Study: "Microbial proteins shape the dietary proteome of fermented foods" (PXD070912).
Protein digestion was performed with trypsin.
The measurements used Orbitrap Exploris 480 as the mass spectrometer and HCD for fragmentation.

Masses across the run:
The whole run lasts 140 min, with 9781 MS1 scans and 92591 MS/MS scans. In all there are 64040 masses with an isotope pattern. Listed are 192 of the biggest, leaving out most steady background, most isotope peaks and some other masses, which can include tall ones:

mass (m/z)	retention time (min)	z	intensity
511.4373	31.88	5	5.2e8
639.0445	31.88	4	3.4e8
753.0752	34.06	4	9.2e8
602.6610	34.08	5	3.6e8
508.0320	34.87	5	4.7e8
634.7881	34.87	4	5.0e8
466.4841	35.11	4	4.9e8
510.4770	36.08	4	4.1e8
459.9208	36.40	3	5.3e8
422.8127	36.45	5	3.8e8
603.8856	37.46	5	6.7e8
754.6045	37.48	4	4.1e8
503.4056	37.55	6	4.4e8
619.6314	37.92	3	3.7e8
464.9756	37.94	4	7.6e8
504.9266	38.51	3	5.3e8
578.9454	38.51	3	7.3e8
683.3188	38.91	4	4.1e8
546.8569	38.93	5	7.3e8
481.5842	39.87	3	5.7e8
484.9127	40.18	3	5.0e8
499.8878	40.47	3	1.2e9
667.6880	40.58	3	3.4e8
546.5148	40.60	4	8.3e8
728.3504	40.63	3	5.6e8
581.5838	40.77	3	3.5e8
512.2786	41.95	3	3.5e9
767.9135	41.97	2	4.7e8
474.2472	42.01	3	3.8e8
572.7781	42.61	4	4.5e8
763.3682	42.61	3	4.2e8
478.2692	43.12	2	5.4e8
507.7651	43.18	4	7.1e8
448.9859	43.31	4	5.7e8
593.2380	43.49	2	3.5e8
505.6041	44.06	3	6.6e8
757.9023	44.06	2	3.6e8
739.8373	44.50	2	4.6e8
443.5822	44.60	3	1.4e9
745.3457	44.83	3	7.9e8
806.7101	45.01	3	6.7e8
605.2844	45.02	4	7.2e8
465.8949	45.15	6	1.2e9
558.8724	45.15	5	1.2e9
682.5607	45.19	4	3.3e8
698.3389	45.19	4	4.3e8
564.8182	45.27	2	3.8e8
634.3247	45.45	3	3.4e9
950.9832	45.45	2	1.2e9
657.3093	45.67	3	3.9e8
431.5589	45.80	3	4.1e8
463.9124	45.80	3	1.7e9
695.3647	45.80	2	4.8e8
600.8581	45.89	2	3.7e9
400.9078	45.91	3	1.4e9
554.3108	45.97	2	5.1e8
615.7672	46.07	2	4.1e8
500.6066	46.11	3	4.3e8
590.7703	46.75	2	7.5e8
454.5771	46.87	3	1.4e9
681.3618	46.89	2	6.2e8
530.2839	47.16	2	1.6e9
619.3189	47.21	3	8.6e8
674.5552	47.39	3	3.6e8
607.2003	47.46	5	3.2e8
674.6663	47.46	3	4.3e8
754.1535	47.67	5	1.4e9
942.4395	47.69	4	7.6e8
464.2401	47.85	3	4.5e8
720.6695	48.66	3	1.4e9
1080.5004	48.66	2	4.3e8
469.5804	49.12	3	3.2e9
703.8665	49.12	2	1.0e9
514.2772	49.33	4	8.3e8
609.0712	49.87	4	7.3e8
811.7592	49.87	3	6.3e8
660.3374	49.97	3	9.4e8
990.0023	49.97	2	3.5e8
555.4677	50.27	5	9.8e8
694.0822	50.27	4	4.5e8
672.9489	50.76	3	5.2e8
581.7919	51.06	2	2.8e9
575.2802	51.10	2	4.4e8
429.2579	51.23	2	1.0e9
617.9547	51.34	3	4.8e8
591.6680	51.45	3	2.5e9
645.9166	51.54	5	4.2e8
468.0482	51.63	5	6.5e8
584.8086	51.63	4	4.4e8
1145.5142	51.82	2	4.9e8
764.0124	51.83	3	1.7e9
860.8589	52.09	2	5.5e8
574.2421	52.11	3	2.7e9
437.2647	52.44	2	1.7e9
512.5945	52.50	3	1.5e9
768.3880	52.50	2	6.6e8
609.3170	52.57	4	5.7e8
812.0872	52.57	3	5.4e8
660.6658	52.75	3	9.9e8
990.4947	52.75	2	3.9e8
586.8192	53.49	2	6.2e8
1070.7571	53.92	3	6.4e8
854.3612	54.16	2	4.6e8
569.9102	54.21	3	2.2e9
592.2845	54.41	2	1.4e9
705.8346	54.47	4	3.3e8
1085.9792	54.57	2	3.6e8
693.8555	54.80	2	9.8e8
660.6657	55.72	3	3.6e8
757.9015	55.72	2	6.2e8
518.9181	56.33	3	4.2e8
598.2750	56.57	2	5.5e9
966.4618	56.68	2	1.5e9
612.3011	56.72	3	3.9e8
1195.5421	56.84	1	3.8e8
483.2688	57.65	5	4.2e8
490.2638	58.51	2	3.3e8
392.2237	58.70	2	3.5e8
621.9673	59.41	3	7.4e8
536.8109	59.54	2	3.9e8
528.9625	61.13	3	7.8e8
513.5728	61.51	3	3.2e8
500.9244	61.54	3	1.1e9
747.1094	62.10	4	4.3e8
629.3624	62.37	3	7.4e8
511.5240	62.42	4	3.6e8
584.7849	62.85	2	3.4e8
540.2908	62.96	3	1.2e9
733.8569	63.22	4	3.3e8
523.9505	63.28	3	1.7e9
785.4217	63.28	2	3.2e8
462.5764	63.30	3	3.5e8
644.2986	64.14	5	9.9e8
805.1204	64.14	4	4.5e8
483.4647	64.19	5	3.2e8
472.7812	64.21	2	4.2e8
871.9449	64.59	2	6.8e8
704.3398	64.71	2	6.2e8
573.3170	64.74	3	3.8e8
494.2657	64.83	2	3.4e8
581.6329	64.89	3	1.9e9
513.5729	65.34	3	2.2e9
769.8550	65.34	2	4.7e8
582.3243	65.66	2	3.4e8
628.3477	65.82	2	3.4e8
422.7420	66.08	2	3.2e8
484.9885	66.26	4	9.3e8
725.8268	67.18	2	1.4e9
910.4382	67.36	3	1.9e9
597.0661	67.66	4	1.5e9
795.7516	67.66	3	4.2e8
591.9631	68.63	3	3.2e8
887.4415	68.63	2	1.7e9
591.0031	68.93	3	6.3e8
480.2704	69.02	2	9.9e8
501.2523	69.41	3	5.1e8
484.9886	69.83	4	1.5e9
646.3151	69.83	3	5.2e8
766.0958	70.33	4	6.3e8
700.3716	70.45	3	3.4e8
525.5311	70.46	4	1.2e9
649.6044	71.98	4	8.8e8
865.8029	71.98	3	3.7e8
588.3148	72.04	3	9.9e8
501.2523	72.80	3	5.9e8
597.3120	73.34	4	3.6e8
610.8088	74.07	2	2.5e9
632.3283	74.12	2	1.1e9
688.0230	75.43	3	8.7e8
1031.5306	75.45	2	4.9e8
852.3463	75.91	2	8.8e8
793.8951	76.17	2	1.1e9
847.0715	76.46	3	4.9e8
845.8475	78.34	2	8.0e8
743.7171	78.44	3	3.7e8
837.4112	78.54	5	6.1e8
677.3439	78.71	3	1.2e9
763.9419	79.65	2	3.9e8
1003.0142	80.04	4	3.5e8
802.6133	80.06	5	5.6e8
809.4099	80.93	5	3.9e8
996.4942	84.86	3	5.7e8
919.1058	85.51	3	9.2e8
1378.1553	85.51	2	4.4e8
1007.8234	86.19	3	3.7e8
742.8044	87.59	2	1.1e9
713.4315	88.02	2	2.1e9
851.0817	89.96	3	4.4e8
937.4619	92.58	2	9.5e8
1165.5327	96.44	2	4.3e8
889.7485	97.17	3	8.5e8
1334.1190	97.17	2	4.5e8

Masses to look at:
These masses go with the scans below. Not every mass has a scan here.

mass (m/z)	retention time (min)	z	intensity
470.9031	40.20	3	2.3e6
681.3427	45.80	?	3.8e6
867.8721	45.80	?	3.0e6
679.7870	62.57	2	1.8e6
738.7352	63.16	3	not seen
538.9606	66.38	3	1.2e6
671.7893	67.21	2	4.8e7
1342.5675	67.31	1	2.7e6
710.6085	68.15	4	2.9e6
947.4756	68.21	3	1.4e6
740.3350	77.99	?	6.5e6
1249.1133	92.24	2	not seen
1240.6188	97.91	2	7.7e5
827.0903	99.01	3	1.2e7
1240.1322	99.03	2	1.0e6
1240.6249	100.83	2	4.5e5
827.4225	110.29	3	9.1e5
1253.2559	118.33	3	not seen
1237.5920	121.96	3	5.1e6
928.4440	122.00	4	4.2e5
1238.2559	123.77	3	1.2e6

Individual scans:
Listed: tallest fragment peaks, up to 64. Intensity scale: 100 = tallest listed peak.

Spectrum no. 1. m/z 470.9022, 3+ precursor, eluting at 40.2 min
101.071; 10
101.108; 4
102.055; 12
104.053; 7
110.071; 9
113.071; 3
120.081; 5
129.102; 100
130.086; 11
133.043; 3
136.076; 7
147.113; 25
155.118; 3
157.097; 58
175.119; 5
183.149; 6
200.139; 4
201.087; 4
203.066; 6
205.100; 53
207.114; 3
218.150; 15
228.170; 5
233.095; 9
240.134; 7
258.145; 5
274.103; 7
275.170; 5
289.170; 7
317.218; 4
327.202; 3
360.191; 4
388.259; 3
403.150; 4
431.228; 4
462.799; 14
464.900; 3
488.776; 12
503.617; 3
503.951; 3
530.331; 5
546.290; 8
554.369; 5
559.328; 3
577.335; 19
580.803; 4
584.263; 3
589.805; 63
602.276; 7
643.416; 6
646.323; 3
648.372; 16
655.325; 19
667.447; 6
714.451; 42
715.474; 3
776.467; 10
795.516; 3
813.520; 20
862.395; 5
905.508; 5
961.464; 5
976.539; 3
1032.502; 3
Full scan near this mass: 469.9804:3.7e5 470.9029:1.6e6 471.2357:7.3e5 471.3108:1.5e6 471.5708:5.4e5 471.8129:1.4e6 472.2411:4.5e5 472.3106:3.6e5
Hits:
1. TMSDAEKAPYVAK (confidence 99%)
Peak assignments: y1-H2O (129.10); y11++ (589.81); a2 (205.10); y1 (147.11); y12++ (655.33); y5 (577.34); y6 (648.37); y2 (218.15); y9++ (488.78); imm(E) (102.06); y1-NH3 (130.09); y7 (776.47); b2 (233.10); y10++ (546.29); y5++ (289.17); imm(M) (104.05); internal-SDA (274.10); internal-EK-H2O (240.13); imm(Y) (136.08); internal-SD (203.07); internal-EK (258.15); y8 (905.51); y3 (317.22); internal-PYV (360.19); imm(K) (101.11); internal-APYV (431.23); y11-H2O++ (580.80); internal-AE (201.09); y2-H2O (200.14); y12-H2O++ (646.32); prec-H2O+++ (464.90); y9 (976.54)

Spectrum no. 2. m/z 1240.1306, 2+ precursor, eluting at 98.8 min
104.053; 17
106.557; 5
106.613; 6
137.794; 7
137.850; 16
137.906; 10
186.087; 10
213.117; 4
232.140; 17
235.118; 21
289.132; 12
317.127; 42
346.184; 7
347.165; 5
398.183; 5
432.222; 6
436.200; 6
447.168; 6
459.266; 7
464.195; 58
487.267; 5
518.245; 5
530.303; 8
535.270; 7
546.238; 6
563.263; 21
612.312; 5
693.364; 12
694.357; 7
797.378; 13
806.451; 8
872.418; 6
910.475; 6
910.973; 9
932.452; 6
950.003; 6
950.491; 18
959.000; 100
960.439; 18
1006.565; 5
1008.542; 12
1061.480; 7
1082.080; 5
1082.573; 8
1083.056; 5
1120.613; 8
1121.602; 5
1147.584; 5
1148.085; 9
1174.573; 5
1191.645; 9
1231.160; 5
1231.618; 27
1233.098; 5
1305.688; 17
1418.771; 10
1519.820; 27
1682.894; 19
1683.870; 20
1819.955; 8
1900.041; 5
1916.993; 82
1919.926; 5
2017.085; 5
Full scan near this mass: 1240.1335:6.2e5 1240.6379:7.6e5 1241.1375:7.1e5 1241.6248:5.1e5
Hits:
1. NAMFVPHYTLNANSIIYALNGR (confidence 99%)
Peak assignments: y17++ (959.00); y17 (1916.99); b4 (464.20); b3 (317.13); prec-NH3++ (1231.62); y14 (1519.82); internal-PH (235.12); b5 (563.26); y15 (1682.89); y17-NH3++ (950.49); b8 (960.44); y12 (1305.69); y2 (232.14); imm(M) (104.05); b7 (797.38); y6 (693.36); a3 (289.13); y18++ (1008.54); b2 (186.09); y13 (1418.77); y16++ isotope (910.97); y20++ isotope (1148.09); y11 (1191.65); y5 (530.30); y7 (806.45); y10 (1120.61); y16 (1819.96); y3 (346.18); b9 (1061.48); y4 (459.27); a5 (535.27); y16++ (910.48); b5-NH3 (546.24); y17-H2O++ (950.00); b4-NH3 (447.17); a4 (436.20); b10 (1174.57); internal-PHY (398.18); y9 (1006.57); internal-PHYTL (612.31); y20++ (1147.58)

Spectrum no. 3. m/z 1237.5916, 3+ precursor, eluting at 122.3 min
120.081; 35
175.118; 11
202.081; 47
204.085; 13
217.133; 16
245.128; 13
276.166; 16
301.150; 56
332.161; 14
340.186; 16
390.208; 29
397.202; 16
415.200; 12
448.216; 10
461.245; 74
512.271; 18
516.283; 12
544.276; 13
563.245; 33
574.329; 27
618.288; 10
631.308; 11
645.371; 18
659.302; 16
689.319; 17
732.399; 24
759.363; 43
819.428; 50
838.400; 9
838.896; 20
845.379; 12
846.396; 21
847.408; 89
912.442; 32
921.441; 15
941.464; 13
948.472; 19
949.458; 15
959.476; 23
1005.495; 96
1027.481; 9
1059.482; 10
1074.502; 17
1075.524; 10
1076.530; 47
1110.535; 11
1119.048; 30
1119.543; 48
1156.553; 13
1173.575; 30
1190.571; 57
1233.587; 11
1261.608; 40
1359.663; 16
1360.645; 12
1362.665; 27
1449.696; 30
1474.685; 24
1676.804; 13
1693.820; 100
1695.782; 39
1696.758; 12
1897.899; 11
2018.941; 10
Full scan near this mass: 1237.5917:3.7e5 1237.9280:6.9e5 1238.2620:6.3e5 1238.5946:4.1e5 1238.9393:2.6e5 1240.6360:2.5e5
Hits:
1. SNVFDPVSLDVWDPLEGFPFSTANAGESSAIANTR (confidence 99%)
Peak assignments: y17 (1693.82); y10 (1005.50); y17++ (847.41); y4 (461.25); y12 (1190.57); b3 (301.15); y8 (819.43); y22++ isotope (1119.54); b2 (202.08); y11 (1076.53); b7 (759.36); y13 (1261.61); imm(F) (120.08); b5 (563.25); y22++ (1119.05); y15 (1449.70); b11 (1173.58); y3 (390.21); y14 (1362.67); y5 (574.33); y7 (732.40); b13 (1474.69); b9 (959.48); b8 (846.40); y17-NH3++ (838.90); y9 (948.47); internal-PVSLD (512.27); y6 (645.37); b10 (1074.50); b12 (1359.66); y2 (276.17); internal-PLE (340.19); internal-FP-CO (217.13); y19++ (949.46); internal-PFS (332.16); internal-PLEGF (544.28); internal-FP (245.13); b11-NH3 (1156.55); b9-H2O (941.46); y22-NH3++ (1110.54); y1 (175.12); y19 (1897.90); y13++ (631.31); b4 (448.22); internal-PFSTAN (618.29); y17-H2O++ (838.40)

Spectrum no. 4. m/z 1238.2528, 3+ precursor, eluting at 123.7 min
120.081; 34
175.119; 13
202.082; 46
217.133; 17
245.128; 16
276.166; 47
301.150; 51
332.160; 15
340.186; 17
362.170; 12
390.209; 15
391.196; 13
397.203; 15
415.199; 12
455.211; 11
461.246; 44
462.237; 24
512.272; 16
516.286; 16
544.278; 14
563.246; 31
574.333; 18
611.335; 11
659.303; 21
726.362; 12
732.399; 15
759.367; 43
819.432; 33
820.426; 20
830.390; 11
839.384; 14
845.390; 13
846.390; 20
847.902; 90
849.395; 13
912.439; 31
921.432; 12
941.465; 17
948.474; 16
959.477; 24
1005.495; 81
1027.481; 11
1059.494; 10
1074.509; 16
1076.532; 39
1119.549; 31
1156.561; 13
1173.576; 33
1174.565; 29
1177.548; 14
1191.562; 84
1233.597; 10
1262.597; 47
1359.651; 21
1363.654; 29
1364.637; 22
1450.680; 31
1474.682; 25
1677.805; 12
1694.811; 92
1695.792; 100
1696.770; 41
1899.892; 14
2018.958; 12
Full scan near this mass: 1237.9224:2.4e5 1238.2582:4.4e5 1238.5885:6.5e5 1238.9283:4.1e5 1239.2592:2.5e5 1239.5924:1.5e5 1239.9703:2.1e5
Hits:
1. SNVFDPVSLDVWDPLEGFPFSTAN[+0.9840]AGESSAIANTR selected as M+1 (confidence 90%)
Peak assignments: y17 (1694.81); y17++ (847.90); y12 (1191.56); y10 (1005.50); b3 (301.15); y13 (1262.60); y2 (276.17); b2 (202.08); y4 (461.25); b7 (759.37); y11 (1076.53); imm(F) (120.08); b11 (1173.58); y8 (819.43); b5 (563.25); y15 (1450.68); y18-H2O++ (912.44); y14 (1363.65); b13 (1474.68); b9 (959.48); b12 (1359.65); y5 (574.33); b9-H2O (941.47); internal-FP-CO (217.13); internal-PLE (340.19); internal-FP (245.13); y9 (948.47); internal-PVSLD (512.27); b10 (1074.51); y3 (390.21); internal-PFS (332.16); y7 (732.40); internal-PLEGF (544.28); y17-NH3++ (839.38); y1 (175.12); b11-NH3 (1156.56); internal-VFD (362.17); y18++ (921.43); internal-DPLE (455.21)

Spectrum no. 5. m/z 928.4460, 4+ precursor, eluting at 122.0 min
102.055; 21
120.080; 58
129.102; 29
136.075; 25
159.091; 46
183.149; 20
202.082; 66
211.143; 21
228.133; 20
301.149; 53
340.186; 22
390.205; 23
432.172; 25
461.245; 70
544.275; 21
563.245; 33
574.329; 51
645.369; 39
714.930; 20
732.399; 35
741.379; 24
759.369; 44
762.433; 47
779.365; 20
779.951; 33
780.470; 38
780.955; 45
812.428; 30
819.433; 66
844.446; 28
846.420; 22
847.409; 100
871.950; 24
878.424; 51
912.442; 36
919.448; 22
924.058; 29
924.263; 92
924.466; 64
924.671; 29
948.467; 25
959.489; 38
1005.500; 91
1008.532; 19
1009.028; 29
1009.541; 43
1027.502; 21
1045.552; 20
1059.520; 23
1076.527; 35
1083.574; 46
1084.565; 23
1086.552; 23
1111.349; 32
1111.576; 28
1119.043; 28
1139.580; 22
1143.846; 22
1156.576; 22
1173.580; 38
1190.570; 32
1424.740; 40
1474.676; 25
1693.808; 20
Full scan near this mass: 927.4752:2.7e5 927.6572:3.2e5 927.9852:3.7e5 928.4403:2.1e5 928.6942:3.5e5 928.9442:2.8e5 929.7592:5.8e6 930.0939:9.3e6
Same neutral mass as scan 3, in a different charge state and at about the same time. Recurring here: scan 3's y8, y9, y10, y11, y12, y17, y17++ and y22++.
Hits:
1. SNVFDPVSLDVWDPLEGFPFSTANAGESSAIANTR (confidence 99%)
Peak assignments: y17++ (847.41); y10 (1005.50); y4 (461.25); y8 (819.43); b2 (202.08); imm(F) (120.08); b3 (301.15); y5 (574.33); imm(W) (159.09); b7 (759.37); y6 (645.37); b11 (1173.58); b9 (959.49); y18-NH3++ (912.44); y7 (732.40); y11 (1076.53); b5 (563.25); y12 (1190.57); y22++ (1119.04); y9 (948.47); b13 (1474.68); y11-NH3 (1059.52); y3 (390.21); internal-PLE (340.19); imm(E) (102.06); internal-PLEGF (544.28); internal-PL (211.14); internal-PL-CO (183.15); y17 (1693.81)

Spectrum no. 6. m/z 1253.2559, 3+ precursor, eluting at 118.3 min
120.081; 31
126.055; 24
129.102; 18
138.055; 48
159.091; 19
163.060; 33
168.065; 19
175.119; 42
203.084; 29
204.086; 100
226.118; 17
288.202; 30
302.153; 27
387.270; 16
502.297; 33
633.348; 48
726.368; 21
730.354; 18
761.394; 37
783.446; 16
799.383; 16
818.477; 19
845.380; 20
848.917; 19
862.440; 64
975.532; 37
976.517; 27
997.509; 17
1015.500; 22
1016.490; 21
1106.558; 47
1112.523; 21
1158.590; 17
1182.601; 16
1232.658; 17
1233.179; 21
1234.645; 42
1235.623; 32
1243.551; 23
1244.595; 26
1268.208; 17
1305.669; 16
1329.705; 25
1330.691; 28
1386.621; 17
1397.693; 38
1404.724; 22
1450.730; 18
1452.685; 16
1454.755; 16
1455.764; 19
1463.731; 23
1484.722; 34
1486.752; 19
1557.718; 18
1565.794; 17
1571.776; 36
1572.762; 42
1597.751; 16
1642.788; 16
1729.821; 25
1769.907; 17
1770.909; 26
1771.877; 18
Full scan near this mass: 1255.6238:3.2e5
Hits:
1. AMVPVDGQAENMSAGVELVESASSYQMLTQMDVLR selected as M+1 (confidence 95%)
Peak assignments: y7 (862.44); y5 (633.35); y9 (1106.56); y29++ (1572.76); y1 (175.12); y10 (1234.65); y11 (1397.69); y8 (975.53); y6 (761.39); y13 (1571.78); y12 (1484.72); y4 (502.30); y2 (288.20); b2 (203.08); b3 (302.15); y15 (1729.82); b12 (1243.55); b11 (1112.52); b16 (1557.72); y14 (1642.79); y3 (387.27)

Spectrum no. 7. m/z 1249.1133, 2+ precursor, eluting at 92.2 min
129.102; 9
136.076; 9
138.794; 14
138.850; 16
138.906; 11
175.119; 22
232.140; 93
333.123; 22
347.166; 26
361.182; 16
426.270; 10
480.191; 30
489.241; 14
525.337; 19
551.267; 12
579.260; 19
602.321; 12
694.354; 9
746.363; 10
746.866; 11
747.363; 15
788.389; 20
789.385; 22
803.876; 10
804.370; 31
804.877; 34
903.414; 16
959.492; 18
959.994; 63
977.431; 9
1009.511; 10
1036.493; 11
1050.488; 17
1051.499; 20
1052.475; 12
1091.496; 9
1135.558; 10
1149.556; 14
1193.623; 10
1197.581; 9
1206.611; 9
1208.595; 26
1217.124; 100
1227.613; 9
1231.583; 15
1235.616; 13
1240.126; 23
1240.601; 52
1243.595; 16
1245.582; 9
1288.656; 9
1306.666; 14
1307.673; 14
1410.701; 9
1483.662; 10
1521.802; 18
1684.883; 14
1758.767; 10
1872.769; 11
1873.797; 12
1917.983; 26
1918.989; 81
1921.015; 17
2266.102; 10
Hits:
1. NAM[+15.9949]FVPHYTLNAN[+0.9840]SIIYALN[+0.9840]GR (confidence 80%)
Peak assignments: prec-CH4SO++ (1217.12); y2 (232.14); y17 (1918.99); y17++ (959.99); prec-NH3++ (1240.60); b4 (480.19); y3 (347.17); prec-H2O++ (1240.13); b3 (333.12); y1 (175.12); b5 (579.26); y14 (1521.80); y15 (1684.88); y12 (1307.67); a5 (551.27); b20 (2266.10); y18++ (1009.51); y11 (1193.62); imm(Y) (136.08); y6 (694.35)

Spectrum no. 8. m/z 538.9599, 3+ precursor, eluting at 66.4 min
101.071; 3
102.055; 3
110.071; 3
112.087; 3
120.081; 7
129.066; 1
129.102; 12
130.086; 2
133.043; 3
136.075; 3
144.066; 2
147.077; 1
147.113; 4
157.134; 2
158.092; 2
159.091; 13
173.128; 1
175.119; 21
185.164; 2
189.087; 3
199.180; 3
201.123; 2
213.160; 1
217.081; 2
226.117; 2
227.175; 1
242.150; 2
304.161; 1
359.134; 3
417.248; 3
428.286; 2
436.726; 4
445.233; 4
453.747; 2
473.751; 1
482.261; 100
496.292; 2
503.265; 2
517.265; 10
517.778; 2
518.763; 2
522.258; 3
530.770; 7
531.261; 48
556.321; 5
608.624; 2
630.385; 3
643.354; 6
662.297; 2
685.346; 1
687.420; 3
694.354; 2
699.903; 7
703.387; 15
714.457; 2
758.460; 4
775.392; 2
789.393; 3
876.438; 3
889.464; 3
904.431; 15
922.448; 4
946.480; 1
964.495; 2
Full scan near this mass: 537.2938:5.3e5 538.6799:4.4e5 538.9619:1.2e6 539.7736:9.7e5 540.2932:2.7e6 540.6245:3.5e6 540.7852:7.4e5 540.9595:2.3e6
Hits:
1. TQNVVAC[+57.0215]QAVANIVK (confidence 60%)
Peak assignments: y1-H2O (129.10); y1 (147.11); imm(Q) (101.07); imm(C(cam)) (133.04); y1-NH3 (130.09); y7 (714.46)

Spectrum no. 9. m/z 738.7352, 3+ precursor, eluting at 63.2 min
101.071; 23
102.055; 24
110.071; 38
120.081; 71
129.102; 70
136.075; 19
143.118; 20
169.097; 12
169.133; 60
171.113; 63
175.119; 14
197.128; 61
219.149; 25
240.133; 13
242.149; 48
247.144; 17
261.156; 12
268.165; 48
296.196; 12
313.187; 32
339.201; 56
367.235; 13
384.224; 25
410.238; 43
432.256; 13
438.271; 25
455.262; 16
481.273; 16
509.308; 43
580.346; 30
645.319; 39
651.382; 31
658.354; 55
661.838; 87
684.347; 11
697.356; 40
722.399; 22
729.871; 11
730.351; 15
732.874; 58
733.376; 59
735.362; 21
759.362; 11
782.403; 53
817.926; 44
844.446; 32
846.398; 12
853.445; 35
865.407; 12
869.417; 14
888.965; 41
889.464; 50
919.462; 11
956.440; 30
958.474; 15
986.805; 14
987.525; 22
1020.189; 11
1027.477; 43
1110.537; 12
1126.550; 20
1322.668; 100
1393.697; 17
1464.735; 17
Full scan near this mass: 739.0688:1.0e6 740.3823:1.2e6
Hits:
1. VAAPVAAAVAAPVVASSHPASEGGK (confidence 99%)
Peak assignments: y14 (1322.67); y14++ (661.84); y1-H2O (129.10); b2 (171.11); internal-PV (197.13); internal-PV-CO (169.13); y16++ isotope (733.38); y16++ (732.87); b4 (339.20); y22+++ (658.35); y17++ (782.40); y20++ isotope (889.46); internal-APV (268.17); b3 (242.15); y18++ (817.93); internal-PVAAA (410.24); y11 (1027.48); b6 (509.31); y20++ (888.97); y15++ (697.36); y7 (645.32); imm(H) (110.07); y19++ (853.45); internal-VAAA (313.19); y19-H2O++ (844.45); b8 (651.38); b7 (580.35); y10 (956.44); b5 (438.27); imm(E) (102.06); y12 (1126.55); a2 (143.12); y15 (1393.70); y16 (1464.74); y9 (869.42); internal-AAP (240.13); internal-APVV (367.24); y3 (261.16); internal-AP (169.10); internal-PVV (296.20)

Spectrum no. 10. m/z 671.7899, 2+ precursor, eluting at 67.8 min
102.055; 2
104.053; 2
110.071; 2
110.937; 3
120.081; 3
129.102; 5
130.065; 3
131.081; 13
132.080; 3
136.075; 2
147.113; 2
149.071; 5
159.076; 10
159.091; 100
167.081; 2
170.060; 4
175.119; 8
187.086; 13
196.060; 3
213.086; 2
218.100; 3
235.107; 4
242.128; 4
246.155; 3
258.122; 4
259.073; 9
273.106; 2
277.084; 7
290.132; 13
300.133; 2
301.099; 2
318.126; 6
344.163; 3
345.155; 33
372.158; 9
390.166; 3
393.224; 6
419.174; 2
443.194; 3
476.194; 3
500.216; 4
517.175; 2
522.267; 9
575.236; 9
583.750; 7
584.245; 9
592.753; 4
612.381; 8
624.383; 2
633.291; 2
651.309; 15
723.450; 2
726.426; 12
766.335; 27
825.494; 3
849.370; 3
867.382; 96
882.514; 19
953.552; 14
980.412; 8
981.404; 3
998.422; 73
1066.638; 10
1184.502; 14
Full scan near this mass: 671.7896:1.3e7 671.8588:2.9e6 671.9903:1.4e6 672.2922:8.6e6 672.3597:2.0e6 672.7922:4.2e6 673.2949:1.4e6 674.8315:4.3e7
Hits:
1. SAWMTDEEFAR (confidence 99%)
Peak assignments: imm(W) (159.09); y7 (867.38); y8 (998.42); b3 (345.16); y6 (766.34); y5 (651.31); y9 (1184.50); a2 (131.08); internal-WM-CO (290.13); b2 (159.08); y4 (522.27); y9-NH3++ (584.25); y1 (175.12); y8-H2O (980.41); y9-H2O++ (583.75); y3 (393.22); internal-WM (318.13); internal-AW (258.12); y9++ (592.75); y2 (246.16); imm(F) (120.08); y7-H2O (849.37); b4 (476.19); y8-NH3 (981.40); imm(E) (102.06); imm(M) (104.05); internal-WMT (419.17)
Probable co-eluting peptide: EM[+15.9949]LAGVNPNLIR, charge 2, m/z 671.86; its peaks: b2 (277.08); b3 (390.17); y5 (612.38); y6 (726.43); y7 (825.49); y8 (882.51); y9 (953.55); y10 (1066.64)

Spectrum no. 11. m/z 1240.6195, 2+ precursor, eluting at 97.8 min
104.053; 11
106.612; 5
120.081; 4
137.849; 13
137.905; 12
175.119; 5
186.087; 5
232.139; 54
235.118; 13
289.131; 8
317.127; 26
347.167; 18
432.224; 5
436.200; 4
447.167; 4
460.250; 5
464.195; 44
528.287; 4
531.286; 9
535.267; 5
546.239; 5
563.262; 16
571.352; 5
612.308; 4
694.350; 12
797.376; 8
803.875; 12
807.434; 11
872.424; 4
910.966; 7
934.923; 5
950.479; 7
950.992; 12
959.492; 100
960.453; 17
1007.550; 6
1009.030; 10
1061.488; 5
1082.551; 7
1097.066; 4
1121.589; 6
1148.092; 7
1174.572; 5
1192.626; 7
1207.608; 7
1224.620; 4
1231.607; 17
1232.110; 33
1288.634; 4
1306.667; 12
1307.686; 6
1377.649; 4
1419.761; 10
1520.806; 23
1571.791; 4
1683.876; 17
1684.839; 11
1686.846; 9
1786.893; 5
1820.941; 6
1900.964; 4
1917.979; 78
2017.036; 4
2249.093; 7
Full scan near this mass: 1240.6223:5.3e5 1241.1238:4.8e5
Relative to scan 2, this peptide measures about 0.98 Da heavier. Shared peaks include that scan's b2, b3, b4, b5, b7, b9, b10 and y2. Shifted by that mass: scan 2's y3 to 347.17, y4 to 460.25, y5 to 531.29, y6 to 694.35, y7 to 807.43.
Hits:
1. NAMFVPHYTLNANSIIYALN[+0.9840]GR (confidence 99%)
Peak assignments: y17++ (959.49); y17 (1917.98); y2 (232.14); b4 (464.20); prec-NH3++ (1232.11); b3 (317.13); y14 (1520.81); y3 (347.17); prec-H2O++ (1231.61); y15 (1683.88); b5 (563.26); internal-PH (235.12); y12 (1306.67); y17-NH3++ (950.99); y6 (694.35); imm(M) (104.05); y7 (807.43); y13 (1419.76); y18++ (1009.03); y5 (531.29); b7 (797.38); a3 (289.13); y16++ (910.97); b20 (2249.09); y17-H2O++ (950.48); y11 (1192.63); y19++ (1082.55); y20++ (1148.09); y16 (1820.94); y10 (1121.59); y9 (1007.55); a5 (535.27); b16 (1786.89); y1 (175.12); y4 (460.25); b5-NH3 (546.24); b10 (1174.57); b9 (1061.49); b2 (186.09); b4-NH3 (447.17); imm(F) (120.08); y18 (2017.04); y17-NH3 (1900.96); a4 (436.20)

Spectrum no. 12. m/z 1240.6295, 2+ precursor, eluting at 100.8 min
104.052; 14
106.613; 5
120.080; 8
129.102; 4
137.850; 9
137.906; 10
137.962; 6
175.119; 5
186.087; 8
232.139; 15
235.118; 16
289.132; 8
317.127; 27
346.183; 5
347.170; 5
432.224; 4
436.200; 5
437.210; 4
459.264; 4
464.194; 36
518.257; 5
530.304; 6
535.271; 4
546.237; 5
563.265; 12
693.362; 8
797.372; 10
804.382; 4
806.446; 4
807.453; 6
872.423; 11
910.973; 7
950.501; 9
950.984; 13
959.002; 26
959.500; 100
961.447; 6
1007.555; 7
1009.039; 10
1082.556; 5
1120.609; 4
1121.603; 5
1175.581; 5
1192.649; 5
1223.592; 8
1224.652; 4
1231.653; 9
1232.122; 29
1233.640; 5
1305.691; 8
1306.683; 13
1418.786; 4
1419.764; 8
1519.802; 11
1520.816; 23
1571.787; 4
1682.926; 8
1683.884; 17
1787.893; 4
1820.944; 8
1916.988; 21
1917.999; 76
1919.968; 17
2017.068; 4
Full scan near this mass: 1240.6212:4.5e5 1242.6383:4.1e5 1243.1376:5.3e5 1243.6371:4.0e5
Hits: unassigned

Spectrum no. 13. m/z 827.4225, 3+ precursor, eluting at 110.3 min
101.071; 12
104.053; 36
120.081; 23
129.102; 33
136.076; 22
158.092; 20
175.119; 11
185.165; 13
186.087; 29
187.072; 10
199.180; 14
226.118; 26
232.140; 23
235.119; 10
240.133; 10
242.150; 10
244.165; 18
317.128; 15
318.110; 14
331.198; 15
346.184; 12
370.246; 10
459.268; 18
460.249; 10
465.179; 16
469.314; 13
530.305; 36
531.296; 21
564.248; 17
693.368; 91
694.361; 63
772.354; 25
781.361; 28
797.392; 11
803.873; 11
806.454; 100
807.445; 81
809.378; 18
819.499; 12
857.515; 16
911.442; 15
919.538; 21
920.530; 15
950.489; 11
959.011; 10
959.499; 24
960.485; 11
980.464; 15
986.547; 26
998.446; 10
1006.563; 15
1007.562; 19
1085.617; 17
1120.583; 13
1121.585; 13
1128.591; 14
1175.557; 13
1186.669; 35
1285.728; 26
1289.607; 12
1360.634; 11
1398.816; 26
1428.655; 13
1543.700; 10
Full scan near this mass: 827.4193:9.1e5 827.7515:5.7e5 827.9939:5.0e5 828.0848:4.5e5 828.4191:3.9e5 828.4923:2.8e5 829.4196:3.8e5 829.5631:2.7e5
Against scan 2, this peptide measures about 1.00 Da heavier. Recurring here: scan 2's y2, y3, y4, y5, y6, y7, y9 and y17++. Moved by the same mass: that scan's b5 to 564.25, b10 to 1175.56.
Hits:
1. N[+0.9840]AMFVPHYTLNANSIIYALNGR (confidence 98%)
Peak assignments: y7 (806.45); y6 (693.37); y5 (530.31); imm(M) (104.05); internal-NA (186.09); b14++ (781.36); b14-H2O++ (772.35); imm(F) (120.08); y2 (232.14); imm(Y) (136.08); y8 (919.54); y1-NH3 (158.09); y9 isotope (1007.56); y4 (459.27); b5 (564.25); b4 (465.18); y9 (1006.56); b3 (318.11); b10 (1175.56); y3 (346.18); b11 (1289.61); y17-NH3++ (950.49); y1 (175.12); b12 (1360.63); y17++ (959.01); internal-PH (235.12); b2 (187.07); b14-H2O (1543.70)

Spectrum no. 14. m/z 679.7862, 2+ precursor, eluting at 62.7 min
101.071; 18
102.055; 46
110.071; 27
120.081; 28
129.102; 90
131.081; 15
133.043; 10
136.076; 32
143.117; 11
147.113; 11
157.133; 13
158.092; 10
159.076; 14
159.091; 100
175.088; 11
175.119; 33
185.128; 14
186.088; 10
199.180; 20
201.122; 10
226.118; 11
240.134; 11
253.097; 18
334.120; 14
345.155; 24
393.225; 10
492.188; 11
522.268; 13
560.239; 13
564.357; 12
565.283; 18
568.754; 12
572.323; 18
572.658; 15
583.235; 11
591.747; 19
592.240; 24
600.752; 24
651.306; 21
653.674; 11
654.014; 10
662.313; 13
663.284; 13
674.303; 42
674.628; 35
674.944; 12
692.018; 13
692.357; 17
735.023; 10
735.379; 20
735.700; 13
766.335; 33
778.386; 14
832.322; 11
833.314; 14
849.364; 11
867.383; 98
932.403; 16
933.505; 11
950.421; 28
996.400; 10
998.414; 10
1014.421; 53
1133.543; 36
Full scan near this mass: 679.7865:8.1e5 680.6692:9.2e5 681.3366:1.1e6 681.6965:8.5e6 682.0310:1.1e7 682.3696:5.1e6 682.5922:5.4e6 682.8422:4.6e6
Against scan 10, the neutral mass is about 15.99 Da heavier. Shared peaks include scan 10's b2, b3, y1, y3, y4, y5, y6 and y7. Shifted by that mass, divided by the ion's charge: that scan's b4 to 492.19, y8 to 1014.42, y9++ to 600.75.
Hits:
1. SAWM[+15.9949]TDEEFAR (confidence 99%)
Peak assignments: imm(W) (159.09); y7 (867.38); y8 (1014.42); imm(E) (102.06); y1 (175.12); y6 (766.34); y8-CH4SO (950.42); imm(F) (120.08); b3 (345.16); y9++ (600.75); y9-NH3++ (592.24); y5 (651.31); y9-H2O++ (591.75); a2 (131.08); b2 (159.08); internal-WM[+15.9949] (334.12); y4 (522.27); y9-CH4SO++ (568.75); b4 (492.19); y1-NH3 (158.09); y8-H2O (996.40); y3 (393.23)

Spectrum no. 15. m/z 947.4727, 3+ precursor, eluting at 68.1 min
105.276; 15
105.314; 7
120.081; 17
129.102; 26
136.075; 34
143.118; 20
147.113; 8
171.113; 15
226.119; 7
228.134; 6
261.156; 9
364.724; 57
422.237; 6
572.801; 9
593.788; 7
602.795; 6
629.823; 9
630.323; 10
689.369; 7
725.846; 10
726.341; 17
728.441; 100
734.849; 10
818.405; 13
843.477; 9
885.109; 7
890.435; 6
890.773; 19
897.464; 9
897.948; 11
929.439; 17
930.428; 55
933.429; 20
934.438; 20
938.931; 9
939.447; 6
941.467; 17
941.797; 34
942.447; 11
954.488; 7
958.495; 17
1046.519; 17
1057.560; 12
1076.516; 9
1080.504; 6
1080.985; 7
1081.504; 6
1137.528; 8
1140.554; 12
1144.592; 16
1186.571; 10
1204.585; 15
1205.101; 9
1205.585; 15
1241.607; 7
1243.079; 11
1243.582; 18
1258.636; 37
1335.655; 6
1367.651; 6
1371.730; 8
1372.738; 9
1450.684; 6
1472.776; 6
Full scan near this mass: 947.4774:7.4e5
Hits:
1. AVFNKEEDIGTYTINSVDDPRTLNK selected as M+1 (confidence 80%)
Peak assignments: y6 (728.44); y6++ (364.72); y11 (1258.64); imm(Y) (136.08); y1-H2O (129.10); b8 isotope (934.44); a2 (143.12); b8 (933.43); y23+++ isotope (890.77); b13-NH3++ (726.34); b17++ (941.47); imm(F) (120.08); y8 (958.50); b9 (1046.52); y10 (1144.59); b11 isotope (1205.59); b11 (1204.59); b2 (171.11); b7 (818.41); y20++ (1140.55); y9 (1057.56); y11++ isotope (630.32); b13-H2O++ (725.85); b11-H2O (1186.57); b13++ (734.85); y7 (843.48); y11++ (629.82); y12 isotope (1372.74); y16++ (897.46); y2 (261.16); y10++ (572.80); y1 (147.11); y12 (1371.73); b6 (689.37); b11-H2O++ (593.79); y11-NH3 (1241.61); b13-H2O (1450.68); y7++ (422.24); b12 (1367.65); internal-IN (228.13); y13 (1472.78); b11++ (602.80); y23+++ (890.44)

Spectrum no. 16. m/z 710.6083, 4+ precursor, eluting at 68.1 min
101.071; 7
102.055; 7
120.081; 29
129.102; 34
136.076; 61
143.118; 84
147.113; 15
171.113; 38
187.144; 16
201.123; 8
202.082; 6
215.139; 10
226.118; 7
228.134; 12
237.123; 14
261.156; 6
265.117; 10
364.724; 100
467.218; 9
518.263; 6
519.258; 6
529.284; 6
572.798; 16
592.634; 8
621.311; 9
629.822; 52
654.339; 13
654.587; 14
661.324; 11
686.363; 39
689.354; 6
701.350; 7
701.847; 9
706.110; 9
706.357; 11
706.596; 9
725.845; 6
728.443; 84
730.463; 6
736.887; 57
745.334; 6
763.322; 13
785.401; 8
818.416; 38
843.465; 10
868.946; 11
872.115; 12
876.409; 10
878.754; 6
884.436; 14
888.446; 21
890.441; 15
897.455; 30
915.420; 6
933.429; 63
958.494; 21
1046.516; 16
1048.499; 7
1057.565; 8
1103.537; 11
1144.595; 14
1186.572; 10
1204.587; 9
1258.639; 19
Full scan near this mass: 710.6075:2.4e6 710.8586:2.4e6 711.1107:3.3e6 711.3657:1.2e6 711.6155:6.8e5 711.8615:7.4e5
Hits:
1. AVFNKEEDIGTYTINSVDDPRTLNK (confidence 99%)
Peak assignments: y6++ (364.72); a2 (143.12); y6 (728.44); b8 (933.43); imm(Y) (136.08); y13++ (736.89); y11++ (629.82); y12++ (686.36); b2 (171.11); y1-H2O (129.10); y16++ (897.46); imm(F) (120.08); y16-H2O++ (888.45); y8 (958.49); y11 (1258.64); b9 (1046.52); internal-TI-CO (187.14); y10++ (572.80); y1 (147.11); y23+++ (890.44); internal-TY-CO (237.12); y10 (1144.60); internal-IN (228.13); b10 (1103.54); y15++ (868.95); prec-NH3++++ (706.36); internal-TY (265.12); internal-TI (215.14); b11-H2O (1186.57); y7 (843.47); b8++ (467.22); y11-NH3++ (621.31); prec-H2O++++ (706.11); b11 (1204.59); y9 (1057.57); imm(E) (102.06); y2 (261.16); b8-H2O (915.42); b13-H2O++ (725.85); b6 (689.35); y9++ (529.28); internal-FNKE (519.26); internal-NS (202.08)

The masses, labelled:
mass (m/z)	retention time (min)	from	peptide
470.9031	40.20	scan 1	TMSDAEKAPYVAK
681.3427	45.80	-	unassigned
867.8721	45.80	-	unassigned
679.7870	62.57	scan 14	SAWM[+15.9949]TDEEFAR
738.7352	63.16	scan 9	VAAPVAAAVAAPVVASSHPASEGGK
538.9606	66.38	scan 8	TQNVVAC[+57.0215]QAVANIVK (uncertain)
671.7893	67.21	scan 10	SAWMTDEEFAR
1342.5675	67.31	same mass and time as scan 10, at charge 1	SAWMTDEEFAR
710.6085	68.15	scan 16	AVFNKEEDIGTYTINSVDDPRTLNK
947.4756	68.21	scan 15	AVFNKEEDIGTYTINSVDDPRTLNK selected as M+1 (uncertain)
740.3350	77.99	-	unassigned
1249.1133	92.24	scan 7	NAM[+15.9949]FVPHYTLNAN[+0.9840]SIIYALN[+0.9840]GR (uncertain)
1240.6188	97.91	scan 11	NAMFVPHYTLNANSIIYALN[+0.9840]GR
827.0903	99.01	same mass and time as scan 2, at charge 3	NAMFVPHYTLNANSIIYALNGR
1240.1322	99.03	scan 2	NAMFVPHYTLNANSIIYALNGR
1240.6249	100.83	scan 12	unassigned
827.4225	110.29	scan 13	N[+0.9840]AMFVPHYTLNANSIIYALNGR
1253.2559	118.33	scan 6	AMVPVDGQAENMSAGVELVESASSYQMLTQMDVLR selected as M+1
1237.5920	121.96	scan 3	SNVFDPVSLDVWDPLEGFPFSTANAGESSAIANTR
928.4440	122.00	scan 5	SNVFDPVSLDVWDPLEGFPFSTANAGESSAIANTR
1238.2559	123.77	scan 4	SNVFDPVSLDVWDPLEGFPFSTAN[+0.9840]AGESSAIANTR selected as M+1